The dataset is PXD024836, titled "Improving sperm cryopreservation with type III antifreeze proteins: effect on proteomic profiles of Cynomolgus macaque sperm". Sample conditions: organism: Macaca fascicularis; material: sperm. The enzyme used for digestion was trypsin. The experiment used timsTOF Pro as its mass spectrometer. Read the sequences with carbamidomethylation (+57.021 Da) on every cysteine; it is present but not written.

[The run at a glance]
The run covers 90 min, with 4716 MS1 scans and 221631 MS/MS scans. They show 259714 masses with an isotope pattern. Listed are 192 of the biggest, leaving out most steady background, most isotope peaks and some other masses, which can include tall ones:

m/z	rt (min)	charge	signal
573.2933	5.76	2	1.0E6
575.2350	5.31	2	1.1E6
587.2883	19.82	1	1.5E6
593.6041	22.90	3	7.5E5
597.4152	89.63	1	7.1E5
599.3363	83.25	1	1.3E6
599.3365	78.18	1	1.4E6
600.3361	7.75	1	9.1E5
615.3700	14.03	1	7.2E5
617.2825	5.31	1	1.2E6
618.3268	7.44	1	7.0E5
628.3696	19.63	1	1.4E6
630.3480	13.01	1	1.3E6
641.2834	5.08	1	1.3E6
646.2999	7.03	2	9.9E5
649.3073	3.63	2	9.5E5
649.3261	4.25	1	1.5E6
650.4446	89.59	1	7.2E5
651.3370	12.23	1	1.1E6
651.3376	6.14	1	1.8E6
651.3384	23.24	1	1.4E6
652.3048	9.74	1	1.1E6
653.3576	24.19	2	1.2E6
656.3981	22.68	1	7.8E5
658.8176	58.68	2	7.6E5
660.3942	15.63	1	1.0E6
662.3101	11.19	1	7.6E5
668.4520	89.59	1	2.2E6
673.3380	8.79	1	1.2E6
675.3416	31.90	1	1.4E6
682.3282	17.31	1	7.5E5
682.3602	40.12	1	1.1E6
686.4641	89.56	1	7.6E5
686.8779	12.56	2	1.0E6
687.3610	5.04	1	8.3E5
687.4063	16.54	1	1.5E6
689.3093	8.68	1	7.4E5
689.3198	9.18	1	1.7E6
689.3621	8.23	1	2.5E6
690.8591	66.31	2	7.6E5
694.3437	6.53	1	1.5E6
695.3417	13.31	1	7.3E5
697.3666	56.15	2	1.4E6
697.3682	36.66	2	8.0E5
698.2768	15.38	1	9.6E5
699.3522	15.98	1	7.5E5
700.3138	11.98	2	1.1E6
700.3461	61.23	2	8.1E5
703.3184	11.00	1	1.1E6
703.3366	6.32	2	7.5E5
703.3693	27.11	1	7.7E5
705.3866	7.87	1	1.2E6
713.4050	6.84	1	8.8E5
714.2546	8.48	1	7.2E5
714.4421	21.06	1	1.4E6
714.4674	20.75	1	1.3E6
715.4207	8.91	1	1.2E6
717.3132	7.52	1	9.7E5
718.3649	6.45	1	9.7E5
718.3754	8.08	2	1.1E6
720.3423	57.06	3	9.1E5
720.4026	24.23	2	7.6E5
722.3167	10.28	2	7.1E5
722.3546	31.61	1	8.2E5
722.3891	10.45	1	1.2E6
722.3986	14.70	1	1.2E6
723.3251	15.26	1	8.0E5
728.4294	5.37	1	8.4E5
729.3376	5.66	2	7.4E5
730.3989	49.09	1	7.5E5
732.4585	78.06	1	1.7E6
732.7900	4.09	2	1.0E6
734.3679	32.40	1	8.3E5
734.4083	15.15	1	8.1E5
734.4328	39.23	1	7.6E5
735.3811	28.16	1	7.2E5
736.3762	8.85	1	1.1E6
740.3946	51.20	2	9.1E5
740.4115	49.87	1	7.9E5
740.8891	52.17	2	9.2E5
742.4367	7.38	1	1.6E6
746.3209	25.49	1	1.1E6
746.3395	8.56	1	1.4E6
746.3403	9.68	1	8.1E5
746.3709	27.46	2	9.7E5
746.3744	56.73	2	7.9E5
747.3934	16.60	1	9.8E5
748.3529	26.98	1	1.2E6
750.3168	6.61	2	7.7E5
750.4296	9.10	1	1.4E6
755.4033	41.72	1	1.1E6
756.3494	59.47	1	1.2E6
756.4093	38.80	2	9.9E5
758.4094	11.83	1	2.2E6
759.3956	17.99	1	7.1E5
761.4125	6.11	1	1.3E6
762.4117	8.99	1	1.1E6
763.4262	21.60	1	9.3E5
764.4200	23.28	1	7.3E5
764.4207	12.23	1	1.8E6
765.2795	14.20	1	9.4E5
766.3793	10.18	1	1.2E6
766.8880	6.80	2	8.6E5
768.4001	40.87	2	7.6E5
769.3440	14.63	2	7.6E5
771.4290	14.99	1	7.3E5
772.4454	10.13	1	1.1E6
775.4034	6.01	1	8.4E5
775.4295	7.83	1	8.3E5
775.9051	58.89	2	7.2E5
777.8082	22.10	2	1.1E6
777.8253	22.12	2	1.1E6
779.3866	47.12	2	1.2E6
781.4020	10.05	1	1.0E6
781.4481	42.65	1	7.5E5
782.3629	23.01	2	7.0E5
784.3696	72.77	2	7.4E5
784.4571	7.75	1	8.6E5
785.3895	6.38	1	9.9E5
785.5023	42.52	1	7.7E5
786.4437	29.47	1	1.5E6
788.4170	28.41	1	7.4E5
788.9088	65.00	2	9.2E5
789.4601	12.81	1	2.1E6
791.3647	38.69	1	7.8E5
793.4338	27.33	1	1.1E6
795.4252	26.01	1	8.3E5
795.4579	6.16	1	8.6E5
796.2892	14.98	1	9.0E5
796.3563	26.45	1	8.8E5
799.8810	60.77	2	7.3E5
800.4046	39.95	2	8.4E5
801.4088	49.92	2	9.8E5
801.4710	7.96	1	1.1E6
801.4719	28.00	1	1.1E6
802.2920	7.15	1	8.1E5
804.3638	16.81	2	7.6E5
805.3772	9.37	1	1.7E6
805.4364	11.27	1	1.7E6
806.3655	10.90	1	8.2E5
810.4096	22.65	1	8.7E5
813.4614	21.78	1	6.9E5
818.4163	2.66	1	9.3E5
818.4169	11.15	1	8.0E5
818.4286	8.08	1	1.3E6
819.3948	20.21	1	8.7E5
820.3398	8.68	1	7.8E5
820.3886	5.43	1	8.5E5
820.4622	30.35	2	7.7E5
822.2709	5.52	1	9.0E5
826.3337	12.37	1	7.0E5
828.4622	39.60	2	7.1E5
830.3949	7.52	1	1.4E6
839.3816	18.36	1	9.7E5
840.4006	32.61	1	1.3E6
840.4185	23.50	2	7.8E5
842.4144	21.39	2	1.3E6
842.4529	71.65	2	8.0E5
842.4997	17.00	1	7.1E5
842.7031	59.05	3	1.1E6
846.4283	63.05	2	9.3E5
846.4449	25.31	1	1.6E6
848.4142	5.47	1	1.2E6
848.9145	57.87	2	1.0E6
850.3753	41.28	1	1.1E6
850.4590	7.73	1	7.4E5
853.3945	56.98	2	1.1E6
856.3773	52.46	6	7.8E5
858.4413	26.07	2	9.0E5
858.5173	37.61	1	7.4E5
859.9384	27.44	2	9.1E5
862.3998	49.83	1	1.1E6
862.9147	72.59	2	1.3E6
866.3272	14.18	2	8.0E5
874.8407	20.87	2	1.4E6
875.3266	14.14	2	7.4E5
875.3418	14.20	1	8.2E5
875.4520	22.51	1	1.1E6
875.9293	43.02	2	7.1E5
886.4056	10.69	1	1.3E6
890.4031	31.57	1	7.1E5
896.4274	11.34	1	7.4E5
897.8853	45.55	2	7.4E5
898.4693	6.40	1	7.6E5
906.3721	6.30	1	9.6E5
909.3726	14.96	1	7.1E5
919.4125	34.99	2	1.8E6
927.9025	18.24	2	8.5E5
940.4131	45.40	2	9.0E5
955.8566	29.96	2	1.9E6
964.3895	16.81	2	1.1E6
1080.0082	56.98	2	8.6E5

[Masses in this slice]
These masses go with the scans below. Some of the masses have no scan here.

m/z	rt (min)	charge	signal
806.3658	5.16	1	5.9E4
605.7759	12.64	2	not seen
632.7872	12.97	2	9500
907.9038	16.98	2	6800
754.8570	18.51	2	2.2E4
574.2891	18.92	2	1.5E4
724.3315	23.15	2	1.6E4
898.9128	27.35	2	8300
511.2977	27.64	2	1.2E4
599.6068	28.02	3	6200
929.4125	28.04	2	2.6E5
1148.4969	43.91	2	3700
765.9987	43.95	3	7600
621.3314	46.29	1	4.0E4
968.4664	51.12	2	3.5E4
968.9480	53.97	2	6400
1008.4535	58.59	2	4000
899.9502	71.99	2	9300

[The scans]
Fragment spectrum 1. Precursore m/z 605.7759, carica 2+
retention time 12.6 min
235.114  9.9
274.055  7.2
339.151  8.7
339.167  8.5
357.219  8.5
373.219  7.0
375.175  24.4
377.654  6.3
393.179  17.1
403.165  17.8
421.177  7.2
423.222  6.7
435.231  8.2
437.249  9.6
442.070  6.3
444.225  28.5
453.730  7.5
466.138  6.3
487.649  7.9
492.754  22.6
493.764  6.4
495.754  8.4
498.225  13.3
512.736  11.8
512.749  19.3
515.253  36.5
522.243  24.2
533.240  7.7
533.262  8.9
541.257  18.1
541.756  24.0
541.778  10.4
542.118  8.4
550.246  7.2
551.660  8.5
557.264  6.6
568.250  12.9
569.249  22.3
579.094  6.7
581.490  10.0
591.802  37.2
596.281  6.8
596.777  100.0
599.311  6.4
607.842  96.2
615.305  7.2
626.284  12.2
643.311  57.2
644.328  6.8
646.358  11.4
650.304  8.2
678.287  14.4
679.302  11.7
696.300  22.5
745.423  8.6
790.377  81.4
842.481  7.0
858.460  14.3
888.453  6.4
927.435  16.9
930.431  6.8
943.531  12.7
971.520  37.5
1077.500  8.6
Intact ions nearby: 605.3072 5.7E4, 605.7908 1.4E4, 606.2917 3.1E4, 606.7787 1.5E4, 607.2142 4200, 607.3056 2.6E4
Ranked matches:
  EGPHFQPNER (99%)
Labelled peaks: 403.165 -> b4-H2O; 421.177 -> b4; 498.225 -> y4-NH3; 512.749 -> y8(2+); 515.253 -> y4; 541.257 -> y9(2+); 541.756 -> y9(2+) iso1; 568.250 -> b5; 596.777 -> precursor-H2O(2+); 626.284 -> y5-NH3; 643.311 -> y5; 678.287 -> b6-H2O; 696.300 -> b6; 790.377 -> y6; 927.435 -> y7

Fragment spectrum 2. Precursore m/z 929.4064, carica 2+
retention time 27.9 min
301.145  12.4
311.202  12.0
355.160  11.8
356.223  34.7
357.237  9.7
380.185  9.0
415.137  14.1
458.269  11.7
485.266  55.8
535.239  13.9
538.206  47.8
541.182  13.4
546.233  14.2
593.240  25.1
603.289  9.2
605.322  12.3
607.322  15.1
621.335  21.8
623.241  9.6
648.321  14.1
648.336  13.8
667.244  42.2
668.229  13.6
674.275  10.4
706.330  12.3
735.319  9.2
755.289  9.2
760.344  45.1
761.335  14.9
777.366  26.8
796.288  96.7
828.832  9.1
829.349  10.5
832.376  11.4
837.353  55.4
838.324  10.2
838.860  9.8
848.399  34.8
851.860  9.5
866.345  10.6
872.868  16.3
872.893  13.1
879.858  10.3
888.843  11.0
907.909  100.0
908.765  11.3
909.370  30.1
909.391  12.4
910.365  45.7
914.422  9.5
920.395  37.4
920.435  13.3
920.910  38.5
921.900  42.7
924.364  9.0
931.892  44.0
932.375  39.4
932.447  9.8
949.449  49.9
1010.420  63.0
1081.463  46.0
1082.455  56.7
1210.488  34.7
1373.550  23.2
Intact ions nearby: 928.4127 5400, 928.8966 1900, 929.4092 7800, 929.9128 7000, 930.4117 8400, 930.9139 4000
Ranked matches: unassigned

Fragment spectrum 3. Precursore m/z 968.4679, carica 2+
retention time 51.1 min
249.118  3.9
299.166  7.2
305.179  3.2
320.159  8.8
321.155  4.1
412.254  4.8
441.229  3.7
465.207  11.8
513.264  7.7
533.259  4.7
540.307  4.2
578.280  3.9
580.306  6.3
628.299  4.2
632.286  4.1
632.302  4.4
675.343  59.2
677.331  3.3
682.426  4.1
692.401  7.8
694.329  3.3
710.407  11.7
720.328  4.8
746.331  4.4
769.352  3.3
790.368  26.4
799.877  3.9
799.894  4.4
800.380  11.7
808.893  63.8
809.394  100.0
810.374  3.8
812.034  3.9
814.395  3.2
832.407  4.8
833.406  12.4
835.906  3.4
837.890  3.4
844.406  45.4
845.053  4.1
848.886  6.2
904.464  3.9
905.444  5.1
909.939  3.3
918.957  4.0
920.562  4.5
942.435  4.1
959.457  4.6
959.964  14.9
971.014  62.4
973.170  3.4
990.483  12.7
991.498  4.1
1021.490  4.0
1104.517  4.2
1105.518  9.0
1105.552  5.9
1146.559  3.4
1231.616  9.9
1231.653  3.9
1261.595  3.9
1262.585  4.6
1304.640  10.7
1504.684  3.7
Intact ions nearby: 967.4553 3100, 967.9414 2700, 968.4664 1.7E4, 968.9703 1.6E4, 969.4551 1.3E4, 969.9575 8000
Ranked matches:
  TFAPNTSLNSLDPICSAK (99%)
Labelled peaks: 249.118 -> b2; 305.179 -> y3; 320.159 -> b3; 465.207 -> y4; 513.264 -> internal PNTSL; 632.302 -> b6; 675.343 -> y6; 790.368 -> y7; 799.894 -> y15-H2O(2+); 800.380 -> y15-NH3(2+); 808.893 -> y15(2+); 809.394 -> y15(2+) iso1; 814.395 -> b8-H2O; 832.407 -> b8; 835.906 -> y16-NH3(2+); 844.406 -> y16(2+); 959.457 -> precursor-H2O(2+); 959.964 -> precursor-NH3(2+); 990.483 -> y9; 1104.517 -> y10; 1146.559 -> b11; 1261.595 -> b12; 1304.640 -> y12

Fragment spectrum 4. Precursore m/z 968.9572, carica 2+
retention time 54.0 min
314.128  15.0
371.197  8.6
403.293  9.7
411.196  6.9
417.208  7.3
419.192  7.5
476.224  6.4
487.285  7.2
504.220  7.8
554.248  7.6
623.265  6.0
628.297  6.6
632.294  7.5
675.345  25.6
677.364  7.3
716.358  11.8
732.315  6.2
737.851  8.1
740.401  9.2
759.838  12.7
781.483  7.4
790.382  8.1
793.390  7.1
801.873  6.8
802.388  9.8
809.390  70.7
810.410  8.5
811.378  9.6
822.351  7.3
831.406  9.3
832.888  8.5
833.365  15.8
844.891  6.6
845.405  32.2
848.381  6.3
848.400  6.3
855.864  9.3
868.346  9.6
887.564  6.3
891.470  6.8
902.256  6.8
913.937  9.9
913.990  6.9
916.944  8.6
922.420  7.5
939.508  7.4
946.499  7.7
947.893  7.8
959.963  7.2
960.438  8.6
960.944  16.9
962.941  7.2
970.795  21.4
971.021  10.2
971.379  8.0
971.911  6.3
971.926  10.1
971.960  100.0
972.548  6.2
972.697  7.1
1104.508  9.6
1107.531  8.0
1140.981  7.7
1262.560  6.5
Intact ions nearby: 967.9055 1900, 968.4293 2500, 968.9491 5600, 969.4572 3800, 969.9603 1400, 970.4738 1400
Ranked matches:
  TFAPNTSLN[+0.9840]SLDPICSAK (50%)
  TFAPN[+0.9840]TSLNSLDPICSAK (15%)
Labelled peaks for the first candidate: 417.208 -> b4; 632.294 -> b6; 675.345 -> y6; 790.382 -> y7; 809.390 -> y15(2+); 844.891 -> y16(2+); 959.963 -> precursor-H2O(2+); 960.438 -> precursor-NH3(2+); 960.944 -> precursor-NH3(2+) iso1; 1262.560 -> b12

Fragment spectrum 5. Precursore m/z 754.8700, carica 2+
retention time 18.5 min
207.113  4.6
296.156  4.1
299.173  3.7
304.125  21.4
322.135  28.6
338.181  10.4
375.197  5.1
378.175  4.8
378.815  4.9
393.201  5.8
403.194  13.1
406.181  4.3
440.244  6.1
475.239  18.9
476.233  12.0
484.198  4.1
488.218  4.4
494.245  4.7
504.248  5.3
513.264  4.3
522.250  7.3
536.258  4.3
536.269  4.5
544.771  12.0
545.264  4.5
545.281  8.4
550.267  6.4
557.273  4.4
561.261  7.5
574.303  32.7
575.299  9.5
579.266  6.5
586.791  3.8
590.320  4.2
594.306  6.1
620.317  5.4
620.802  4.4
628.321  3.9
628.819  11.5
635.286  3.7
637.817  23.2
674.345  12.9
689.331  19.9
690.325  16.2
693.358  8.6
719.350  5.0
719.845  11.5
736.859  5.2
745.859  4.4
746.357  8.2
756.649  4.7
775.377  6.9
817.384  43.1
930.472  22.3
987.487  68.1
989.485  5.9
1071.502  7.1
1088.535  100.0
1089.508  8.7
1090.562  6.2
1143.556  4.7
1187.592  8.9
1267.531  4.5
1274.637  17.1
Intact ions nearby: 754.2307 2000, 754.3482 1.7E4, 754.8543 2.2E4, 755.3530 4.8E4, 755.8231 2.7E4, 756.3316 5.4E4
Ranked matches:
  AYSVTGLQDVHYR (99%)
Labelled peaks: 207.113 -> a2; 304.125 -> b3-H2O; 322.135 -> b3; 338.181 -> y2; 403.194 -> b4-H2O; 475.239 -> y3; 494.245 -> y8(2+); 522.250 -> b5; 536.258 -> y9-NH3(2+); 544.771 -> y9(2+); 557.273 -> y4-NH3; 561.261 -> b6-H2O; 574.303 -> y4; 579.266 -> b6; 594.306 -> y10(2+); 628.819 -> y11-H2O(2+); 637.817 -> y11(2+); 674.345 -> b7-H2O; 689.331 -> y5; 719.350 -> y12(2+); 745.859 -> precursor-H2O(2+); 746.357 -> precursor-NH3(2+); 817.384 -> y6; 930.472 -> y7; 987.487 -> y8; 1071.502 -> y9-NH3; 1088.535 -> y9; 1187.592 -> y10; 1274.637 -> y11

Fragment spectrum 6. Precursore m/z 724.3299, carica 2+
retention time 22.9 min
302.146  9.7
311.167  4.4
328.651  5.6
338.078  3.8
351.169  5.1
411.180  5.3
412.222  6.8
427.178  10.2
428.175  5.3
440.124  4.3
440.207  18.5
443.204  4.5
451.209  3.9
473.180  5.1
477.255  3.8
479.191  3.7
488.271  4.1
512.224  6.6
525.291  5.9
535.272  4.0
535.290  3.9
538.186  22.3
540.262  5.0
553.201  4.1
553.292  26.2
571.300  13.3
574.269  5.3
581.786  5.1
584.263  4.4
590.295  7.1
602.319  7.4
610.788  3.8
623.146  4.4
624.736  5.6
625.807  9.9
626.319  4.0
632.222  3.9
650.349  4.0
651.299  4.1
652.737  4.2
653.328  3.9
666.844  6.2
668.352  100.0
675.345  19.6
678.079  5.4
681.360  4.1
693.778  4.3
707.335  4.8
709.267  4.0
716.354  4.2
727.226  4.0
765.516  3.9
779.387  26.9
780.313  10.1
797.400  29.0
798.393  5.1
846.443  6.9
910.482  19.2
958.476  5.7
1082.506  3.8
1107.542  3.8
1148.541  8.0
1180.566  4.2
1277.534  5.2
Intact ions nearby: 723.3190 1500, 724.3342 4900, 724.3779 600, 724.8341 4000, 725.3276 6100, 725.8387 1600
Ranked matches:
  VAS[+79.9663]AEIEPPPTEK (98%)
Labelled peaks: 311.167 -> b4-H3PO4; 440.207 -> b5-H3PO4; 538.186 -> b5; 553.292 -> b6-H3PO4; 571.300 -> y5; 590.295 -> y11-H3PO4(2+); 625.807 -> y12-H3PO4(2+); 650.349 -> y6-H2O; 668.352 -> y6; 675.345 -> precursor-H3PO4(2+); 779.387 -> b8-H3PO4; 780.313 -> b7; 797.400 -> y7; 910.482 -> y8

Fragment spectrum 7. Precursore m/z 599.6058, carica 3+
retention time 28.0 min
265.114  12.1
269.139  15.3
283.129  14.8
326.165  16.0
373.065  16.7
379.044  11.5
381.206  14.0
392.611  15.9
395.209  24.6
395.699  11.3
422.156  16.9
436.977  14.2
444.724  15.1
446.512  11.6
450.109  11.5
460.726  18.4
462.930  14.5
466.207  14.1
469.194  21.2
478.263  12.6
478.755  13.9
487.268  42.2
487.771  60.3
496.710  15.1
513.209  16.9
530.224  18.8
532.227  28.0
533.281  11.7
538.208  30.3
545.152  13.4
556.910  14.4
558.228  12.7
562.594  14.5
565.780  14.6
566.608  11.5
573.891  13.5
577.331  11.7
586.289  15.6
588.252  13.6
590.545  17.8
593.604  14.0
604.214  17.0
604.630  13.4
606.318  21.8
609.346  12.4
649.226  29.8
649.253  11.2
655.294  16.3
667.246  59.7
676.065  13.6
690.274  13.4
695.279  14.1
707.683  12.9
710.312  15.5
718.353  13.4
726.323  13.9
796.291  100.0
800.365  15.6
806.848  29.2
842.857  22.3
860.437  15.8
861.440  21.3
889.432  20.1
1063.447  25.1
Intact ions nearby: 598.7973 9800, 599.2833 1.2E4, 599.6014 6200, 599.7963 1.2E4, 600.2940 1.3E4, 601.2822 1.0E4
Ranked matches:
  LAKEYEAT[-18.0106]LEECCAK (75%)
  LAKE[-18.0106]YEATLEECCAK (5%)
  LAKEYE[-18.0106]ATLEECCAK (5%)
Labelled peaks for the first candidate: 422.156 -> internal EYE; 444.724 -> b8(2+); 450.109 -> internal ECC; 496.710 -> y8(2+); 532.227 -> y9(2+); 538.208 -> y4; 565.780 -> b10(2+); 593.604 -> precursor-H2O(3+); 667.246 -> y5; 796.291 -> y6; 806.848 -> y13(2+); 1063.447 -> y9

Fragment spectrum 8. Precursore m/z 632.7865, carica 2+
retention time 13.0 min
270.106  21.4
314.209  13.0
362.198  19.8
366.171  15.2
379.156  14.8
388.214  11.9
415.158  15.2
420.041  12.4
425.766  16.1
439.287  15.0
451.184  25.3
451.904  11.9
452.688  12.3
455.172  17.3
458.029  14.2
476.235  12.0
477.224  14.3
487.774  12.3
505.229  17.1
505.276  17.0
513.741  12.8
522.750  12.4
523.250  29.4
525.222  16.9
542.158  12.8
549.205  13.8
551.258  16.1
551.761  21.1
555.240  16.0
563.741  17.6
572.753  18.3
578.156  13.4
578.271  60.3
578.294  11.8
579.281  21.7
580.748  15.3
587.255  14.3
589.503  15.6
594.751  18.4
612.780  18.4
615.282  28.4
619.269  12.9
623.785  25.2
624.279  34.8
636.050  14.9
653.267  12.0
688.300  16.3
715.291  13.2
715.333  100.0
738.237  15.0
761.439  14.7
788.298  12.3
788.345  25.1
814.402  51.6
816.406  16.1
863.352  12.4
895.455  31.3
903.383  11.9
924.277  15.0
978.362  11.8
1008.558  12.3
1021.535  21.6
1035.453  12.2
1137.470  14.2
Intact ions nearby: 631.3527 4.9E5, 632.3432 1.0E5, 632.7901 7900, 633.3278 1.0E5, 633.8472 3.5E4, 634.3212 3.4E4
Ranked matches:
  YGTEVHTDTNK (99%)
Labelled peaks: 362.198 -> y3; 451.184 -> b4; 477.224 -> y4; 513.741 -> y9-H2O(2+); 522.750 -> y9(2+); 551.258 -> y10(2+); 551.761 -> y10(2+) iso1; 578.271 -> y5; 623.785 -> precursor-H2O(2+); 624.279 -> precursor-NH3(2+); 715.333 -> y6; 788.345 -> b7; 814.402 -> y7; 903.383 -> b8

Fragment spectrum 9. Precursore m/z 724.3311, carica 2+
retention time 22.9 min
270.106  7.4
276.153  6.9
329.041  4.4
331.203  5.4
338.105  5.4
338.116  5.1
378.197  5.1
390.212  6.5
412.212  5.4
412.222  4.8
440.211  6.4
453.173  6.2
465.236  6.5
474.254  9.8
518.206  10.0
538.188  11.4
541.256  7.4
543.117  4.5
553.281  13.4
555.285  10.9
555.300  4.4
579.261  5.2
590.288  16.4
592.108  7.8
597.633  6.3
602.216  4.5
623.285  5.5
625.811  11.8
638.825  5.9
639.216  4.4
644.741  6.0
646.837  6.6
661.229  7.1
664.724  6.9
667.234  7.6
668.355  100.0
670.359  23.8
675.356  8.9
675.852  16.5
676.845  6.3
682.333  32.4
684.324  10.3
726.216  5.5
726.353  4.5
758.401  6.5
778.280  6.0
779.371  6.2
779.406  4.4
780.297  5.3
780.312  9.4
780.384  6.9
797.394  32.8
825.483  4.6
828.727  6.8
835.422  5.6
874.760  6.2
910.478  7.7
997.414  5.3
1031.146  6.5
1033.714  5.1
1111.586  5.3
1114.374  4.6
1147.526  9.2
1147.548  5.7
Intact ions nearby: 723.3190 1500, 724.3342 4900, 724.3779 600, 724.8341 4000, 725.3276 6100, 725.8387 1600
The same precursor as scan 6 and at about the same time. Shared peaks include that scan's b5, b7, y6, y7 and y8.
Ranked matches:
  VAS[+79.9663]AEIEPPPTEK (95%)
Labelled peaks: 276.153 -> y2; 338.105 -> b3; 440.211 -> b5-H3PO4; 474.254 -> y4; 538.188 -> b5; 590.288 -> y11-H3PO4(2+); 625.811 -> y12-H3PO4(2+); 668.355 -> y6; 675.356 -> precursor-H3PO4(2+); 682.333 -> b7-H3PO4; 780.312 -> b7; 780.384 -> y7-NH3; 797.394 -> y7; 910.478 -> y8

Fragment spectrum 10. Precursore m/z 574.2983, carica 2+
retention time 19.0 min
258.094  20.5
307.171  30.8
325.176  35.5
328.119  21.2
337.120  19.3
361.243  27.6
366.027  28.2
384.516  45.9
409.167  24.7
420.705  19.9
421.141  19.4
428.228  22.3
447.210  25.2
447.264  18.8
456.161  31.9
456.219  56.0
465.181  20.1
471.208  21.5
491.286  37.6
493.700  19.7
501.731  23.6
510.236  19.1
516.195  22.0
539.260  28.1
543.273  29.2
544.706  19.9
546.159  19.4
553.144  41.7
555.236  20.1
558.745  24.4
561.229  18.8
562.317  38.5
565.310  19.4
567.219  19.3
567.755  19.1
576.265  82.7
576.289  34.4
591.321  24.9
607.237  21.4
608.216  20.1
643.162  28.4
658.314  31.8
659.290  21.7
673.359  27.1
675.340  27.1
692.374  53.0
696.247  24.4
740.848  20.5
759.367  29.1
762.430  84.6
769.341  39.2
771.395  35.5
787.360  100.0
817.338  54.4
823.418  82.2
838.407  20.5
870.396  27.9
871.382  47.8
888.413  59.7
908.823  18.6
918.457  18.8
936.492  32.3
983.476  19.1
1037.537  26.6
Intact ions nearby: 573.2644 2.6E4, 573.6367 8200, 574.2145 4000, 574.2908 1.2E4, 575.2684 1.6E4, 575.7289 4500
Ranked matches:
  QT[-18.0106]IMTTETLK (85%)
Labelled peaks: 307.171 -> b3-H2O; 361.243 -> y3; 428.228 -> a4; 456.219 -> b4; 539.260 -> b5-H2O; 565.310 -> precursor-H2O(2+); 591.321 -> y5; 658.314 -> b6; 675.340 -> y6-NH3; 692.374 -> y6; 759.367 -> a7; 769.341 -> b7-H2O; 787.360 -> b7; 823.418 -> y7; 870.396 -> b8-H2O; 871.382 -> b8-NH3; 888.413 -> b8; 936.492 -> y8; 983.476 -> b9-H2O

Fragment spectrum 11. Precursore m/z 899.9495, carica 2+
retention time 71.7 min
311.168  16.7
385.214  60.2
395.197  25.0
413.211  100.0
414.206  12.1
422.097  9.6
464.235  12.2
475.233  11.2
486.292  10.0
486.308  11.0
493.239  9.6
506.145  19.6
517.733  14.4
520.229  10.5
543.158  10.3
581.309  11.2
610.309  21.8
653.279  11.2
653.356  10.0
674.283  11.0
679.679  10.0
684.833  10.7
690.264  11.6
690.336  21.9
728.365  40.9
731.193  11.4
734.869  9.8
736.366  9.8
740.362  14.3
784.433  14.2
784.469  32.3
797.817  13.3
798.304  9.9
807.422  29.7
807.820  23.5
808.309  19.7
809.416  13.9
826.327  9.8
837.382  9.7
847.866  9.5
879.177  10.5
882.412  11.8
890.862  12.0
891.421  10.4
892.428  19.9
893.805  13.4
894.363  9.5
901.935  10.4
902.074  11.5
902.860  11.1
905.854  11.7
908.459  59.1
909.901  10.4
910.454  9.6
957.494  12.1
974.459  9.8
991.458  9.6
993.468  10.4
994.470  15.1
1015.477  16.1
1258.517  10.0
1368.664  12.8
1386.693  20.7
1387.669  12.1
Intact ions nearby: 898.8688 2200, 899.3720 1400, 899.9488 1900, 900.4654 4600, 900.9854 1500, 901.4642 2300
Ranked matches:
  AGGAGVPAFYTPTGYGTLV (85%)
Labelled peaks: 385.214 -> a6; 395.197 -> b6-H2O; 413.211 -> b6; 581.309 -> b8; 728.365 -> b9; 807.422 -> y8; 891.421 -> b10; 908.459 -> y9; 974.459 -> b11-H2O; 1368.664 -> y13-H2O; 1386.693 -> y13

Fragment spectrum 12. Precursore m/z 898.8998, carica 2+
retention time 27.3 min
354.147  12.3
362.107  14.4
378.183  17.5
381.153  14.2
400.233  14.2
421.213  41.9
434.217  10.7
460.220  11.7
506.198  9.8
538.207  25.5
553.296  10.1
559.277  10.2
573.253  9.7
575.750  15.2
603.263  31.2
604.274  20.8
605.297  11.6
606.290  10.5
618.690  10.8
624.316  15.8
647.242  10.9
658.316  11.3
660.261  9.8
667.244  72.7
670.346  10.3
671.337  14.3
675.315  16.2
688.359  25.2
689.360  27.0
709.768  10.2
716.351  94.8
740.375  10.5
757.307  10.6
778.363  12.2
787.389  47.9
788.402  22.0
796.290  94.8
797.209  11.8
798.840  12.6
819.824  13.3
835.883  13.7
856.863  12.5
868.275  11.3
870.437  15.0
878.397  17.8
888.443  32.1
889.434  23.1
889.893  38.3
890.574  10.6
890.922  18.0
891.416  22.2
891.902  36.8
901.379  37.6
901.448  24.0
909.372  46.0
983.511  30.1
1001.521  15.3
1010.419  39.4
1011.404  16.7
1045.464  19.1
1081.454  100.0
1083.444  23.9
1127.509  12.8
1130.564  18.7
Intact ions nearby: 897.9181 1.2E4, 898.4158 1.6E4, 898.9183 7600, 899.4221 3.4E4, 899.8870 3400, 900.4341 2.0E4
Ranked matches:
  LAKE[-18.0106]YEATLEECCAK (55%)
  LAKEYE[-18.0106]ATLEECCAK (30%)
Labelled peaks for the first candidate: 538.207 -> y4; 667.244 -> y5; 688.359 -> a6; 716.351 -> b6; 787.389 -> b7; 796.290 -> y6; 870.437 -> b8-H2O; 888.443 -> b8; 889.893 -> precursor-H2O(2+); 909.372 -> y7; 983.511 -> b9-H2O; 1001.521 -> b9; 1010.419 -> y8; 1081.454 -> y9; 1130.564 -> b10

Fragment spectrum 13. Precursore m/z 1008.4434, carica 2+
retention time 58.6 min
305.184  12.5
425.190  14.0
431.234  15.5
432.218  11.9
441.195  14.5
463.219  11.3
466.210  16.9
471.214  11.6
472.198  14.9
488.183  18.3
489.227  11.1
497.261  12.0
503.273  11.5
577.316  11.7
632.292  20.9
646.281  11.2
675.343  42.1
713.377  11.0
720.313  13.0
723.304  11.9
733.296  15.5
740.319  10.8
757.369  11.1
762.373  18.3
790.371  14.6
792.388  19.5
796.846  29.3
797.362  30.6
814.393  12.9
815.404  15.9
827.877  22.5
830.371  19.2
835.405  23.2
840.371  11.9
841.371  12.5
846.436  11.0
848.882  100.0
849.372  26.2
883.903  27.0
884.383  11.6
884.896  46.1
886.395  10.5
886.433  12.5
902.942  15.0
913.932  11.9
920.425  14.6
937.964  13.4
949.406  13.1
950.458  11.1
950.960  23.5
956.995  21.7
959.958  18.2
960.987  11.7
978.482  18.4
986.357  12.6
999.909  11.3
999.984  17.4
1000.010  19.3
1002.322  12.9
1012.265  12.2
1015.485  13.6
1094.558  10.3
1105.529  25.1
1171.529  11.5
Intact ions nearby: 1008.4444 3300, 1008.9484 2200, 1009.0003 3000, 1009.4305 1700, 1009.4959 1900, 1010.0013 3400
Compared with scan 3, this peptide measures about 79.95 Da heavier. Recurring here: that scan's b6, y3, y6 and y7. Shifted by that mass, divided by the ion's charge: scan 3's y15(2+) to 848.882, y16(2+) to 884.383.
Ranked matches:
  TFAPNTSLNS[+79.9663]LDPICSAK (50%)
  TFAPNTS[+79.9663]LNSLDPICSAK (30%)
Labelled peaks for the first candidate: 305.184 -> y3; 632.292 -> b6; 675.343 -> y6; 790.371 -> y7; 814.393 -> b8-H2O; 815.404 -> b8-NH3; 835.405 -> y16-H3PO4(2+); 840.371 -> y15-NH3(2+); 848.882 -> y15(2+); 884.383 -> y16(2+); 886.433 -> y8-NH3; 949.406 -> y17-NH3(2+); 1015.485 -> b10-H3PO4

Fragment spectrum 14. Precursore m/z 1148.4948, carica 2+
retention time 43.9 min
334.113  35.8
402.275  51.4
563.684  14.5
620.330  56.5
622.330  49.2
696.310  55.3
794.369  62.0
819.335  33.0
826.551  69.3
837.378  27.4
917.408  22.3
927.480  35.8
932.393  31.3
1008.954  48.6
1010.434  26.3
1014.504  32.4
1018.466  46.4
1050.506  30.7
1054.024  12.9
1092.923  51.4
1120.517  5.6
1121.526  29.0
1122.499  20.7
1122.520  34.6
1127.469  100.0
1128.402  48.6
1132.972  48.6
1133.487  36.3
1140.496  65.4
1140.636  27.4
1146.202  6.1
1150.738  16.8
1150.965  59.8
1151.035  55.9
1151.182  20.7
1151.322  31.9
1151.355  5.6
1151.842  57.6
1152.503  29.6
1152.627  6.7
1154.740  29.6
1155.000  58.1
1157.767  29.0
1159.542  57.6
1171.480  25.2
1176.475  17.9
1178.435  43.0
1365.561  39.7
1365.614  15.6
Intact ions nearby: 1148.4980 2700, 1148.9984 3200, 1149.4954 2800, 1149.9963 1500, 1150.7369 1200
Ranked matches:
  TCHFCLLEDPSVGCISGSEK (90%)
Labelled peaks: 620.330 -> y6; 819.335 -> b6; 837.378 -> y8; 932.393 -> b7; 1008.954 -> y18-H2O(2+); 1120.517 -> y11; 1176.475 -> b9

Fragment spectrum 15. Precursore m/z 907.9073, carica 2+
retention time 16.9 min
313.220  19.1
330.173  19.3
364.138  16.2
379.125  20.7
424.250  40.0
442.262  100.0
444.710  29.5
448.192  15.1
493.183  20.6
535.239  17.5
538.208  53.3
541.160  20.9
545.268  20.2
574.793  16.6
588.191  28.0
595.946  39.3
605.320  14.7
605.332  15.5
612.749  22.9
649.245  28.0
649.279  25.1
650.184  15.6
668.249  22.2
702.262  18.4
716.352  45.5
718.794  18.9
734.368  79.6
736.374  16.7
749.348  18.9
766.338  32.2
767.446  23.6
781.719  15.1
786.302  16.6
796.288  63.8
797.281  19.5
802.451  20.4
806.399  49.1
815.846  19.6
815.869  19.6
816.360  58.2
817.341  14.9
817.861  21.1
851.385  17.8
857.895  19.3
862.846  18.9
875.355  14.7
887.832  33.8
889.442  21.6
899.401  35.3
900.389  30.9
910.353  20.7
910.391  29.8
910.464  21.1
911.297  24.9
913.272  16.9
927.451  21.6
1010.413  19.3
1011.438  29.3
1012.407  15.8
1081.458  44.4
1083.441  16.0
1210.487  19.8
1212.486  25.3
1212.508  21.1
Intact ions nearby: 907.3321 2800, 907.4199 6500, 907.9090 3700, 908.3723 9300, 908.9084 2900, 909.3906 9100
Ranked matches:
  LAKEYEATLEECCAK (99%)
Labelled peaks: 313.220 -> b3; 424.250 -> b4-H2O; 442.262 -> b4; 538.208 -> y4; 574.793 -> b10(2+); 605.332 -> b5; 649.245 -> y5-H2O; 716.352 -> b6-H2O; 734.368 -> b6; 796.288 -> y6; 815.869 -> y13(2+); 851.385 -> y14(2+); 889.442 -> b8-NH3; 899.401 -> precursor-NH3(2+); 1010.413 -> y8; 1081.458 -> y9; 1210.487 -> y10

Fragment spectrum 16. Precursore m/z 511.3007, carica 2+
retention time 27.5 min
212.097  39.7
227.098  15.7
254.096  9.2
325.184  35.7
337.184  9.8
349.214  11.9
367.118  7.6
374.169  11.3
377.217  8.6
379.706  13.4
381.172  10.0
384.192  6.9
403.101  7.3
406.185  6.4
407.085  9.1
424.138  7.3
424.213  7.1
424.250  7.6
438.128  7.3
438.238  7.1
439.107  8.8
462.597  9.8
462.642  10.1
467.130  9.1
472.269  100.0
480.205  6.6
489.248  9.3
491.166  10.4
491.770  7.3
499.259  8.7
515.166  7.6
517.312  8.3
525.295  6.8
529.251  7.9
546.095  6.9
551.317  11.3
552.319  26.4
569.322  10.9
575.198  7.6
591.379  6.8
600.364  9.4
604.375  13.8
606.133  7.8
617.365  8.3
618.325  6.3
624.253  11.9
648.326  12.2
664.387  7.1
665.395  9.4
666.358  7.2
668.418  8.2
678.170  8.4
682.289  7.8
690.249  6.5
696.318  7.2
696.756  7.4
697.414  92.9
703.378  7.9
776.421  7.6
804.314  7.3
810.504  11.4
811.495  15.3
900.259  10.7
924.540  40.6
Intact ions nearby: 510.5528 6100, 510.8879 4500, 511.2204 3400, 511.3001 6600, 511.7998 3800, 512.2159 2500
Ranked matches:
  PNLPKPEVK (99%)
Labelled peaks: 212.097 -> b2; 325.184 -> b3; 349.214 -> y6(2+); 379.706 -> b7-H2O(2+); 472.269 -> y4; 600.364 -> y5; 697.414 -> y6; 776.421 -> b7; 810.504 -> y7; 924.540 -> y8

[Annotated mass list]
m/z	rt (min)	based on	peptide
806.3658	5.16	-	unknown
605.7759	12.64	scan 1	EGPHFQPNER
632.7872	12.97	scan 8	YGTEVHTDTNK
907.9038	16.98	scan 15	LAKEYEATLEECCAK
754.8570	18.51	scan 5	AYSVTGLQDVHYR
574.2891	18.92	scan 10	QT[-18.0106]IMTTETLK
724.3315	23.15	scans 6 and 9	VAS[+79.9663]AEIEPPPTEK
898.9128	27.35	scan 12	LAKE[-18.0106]YEATLEECCAK (site uncertain)
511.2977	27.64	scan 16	PNLPKPEVK
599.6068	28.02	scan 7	LAKEYEAT[-18.0106]LEECCAK (site uncertain)
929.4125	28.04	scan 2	unknown
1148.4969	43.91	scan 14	TCHFCLLEDPSVGCISGSEK
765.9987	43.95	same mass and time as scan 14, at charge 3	TCHFCLLEDPSVGCISGSEK
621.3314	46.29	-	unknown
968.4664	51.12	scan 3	TFAPNTSLNSLDPICSAK
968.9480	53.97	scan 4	TFAPNTSLN[+0.9840]SLDPICSAK (only a guess)
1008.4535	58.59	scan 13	TFAPNTSLNS[+79.9663]LDPICSAK (uncertain)
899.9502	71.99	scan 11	AGGAGVPAFYTPTGYGTLV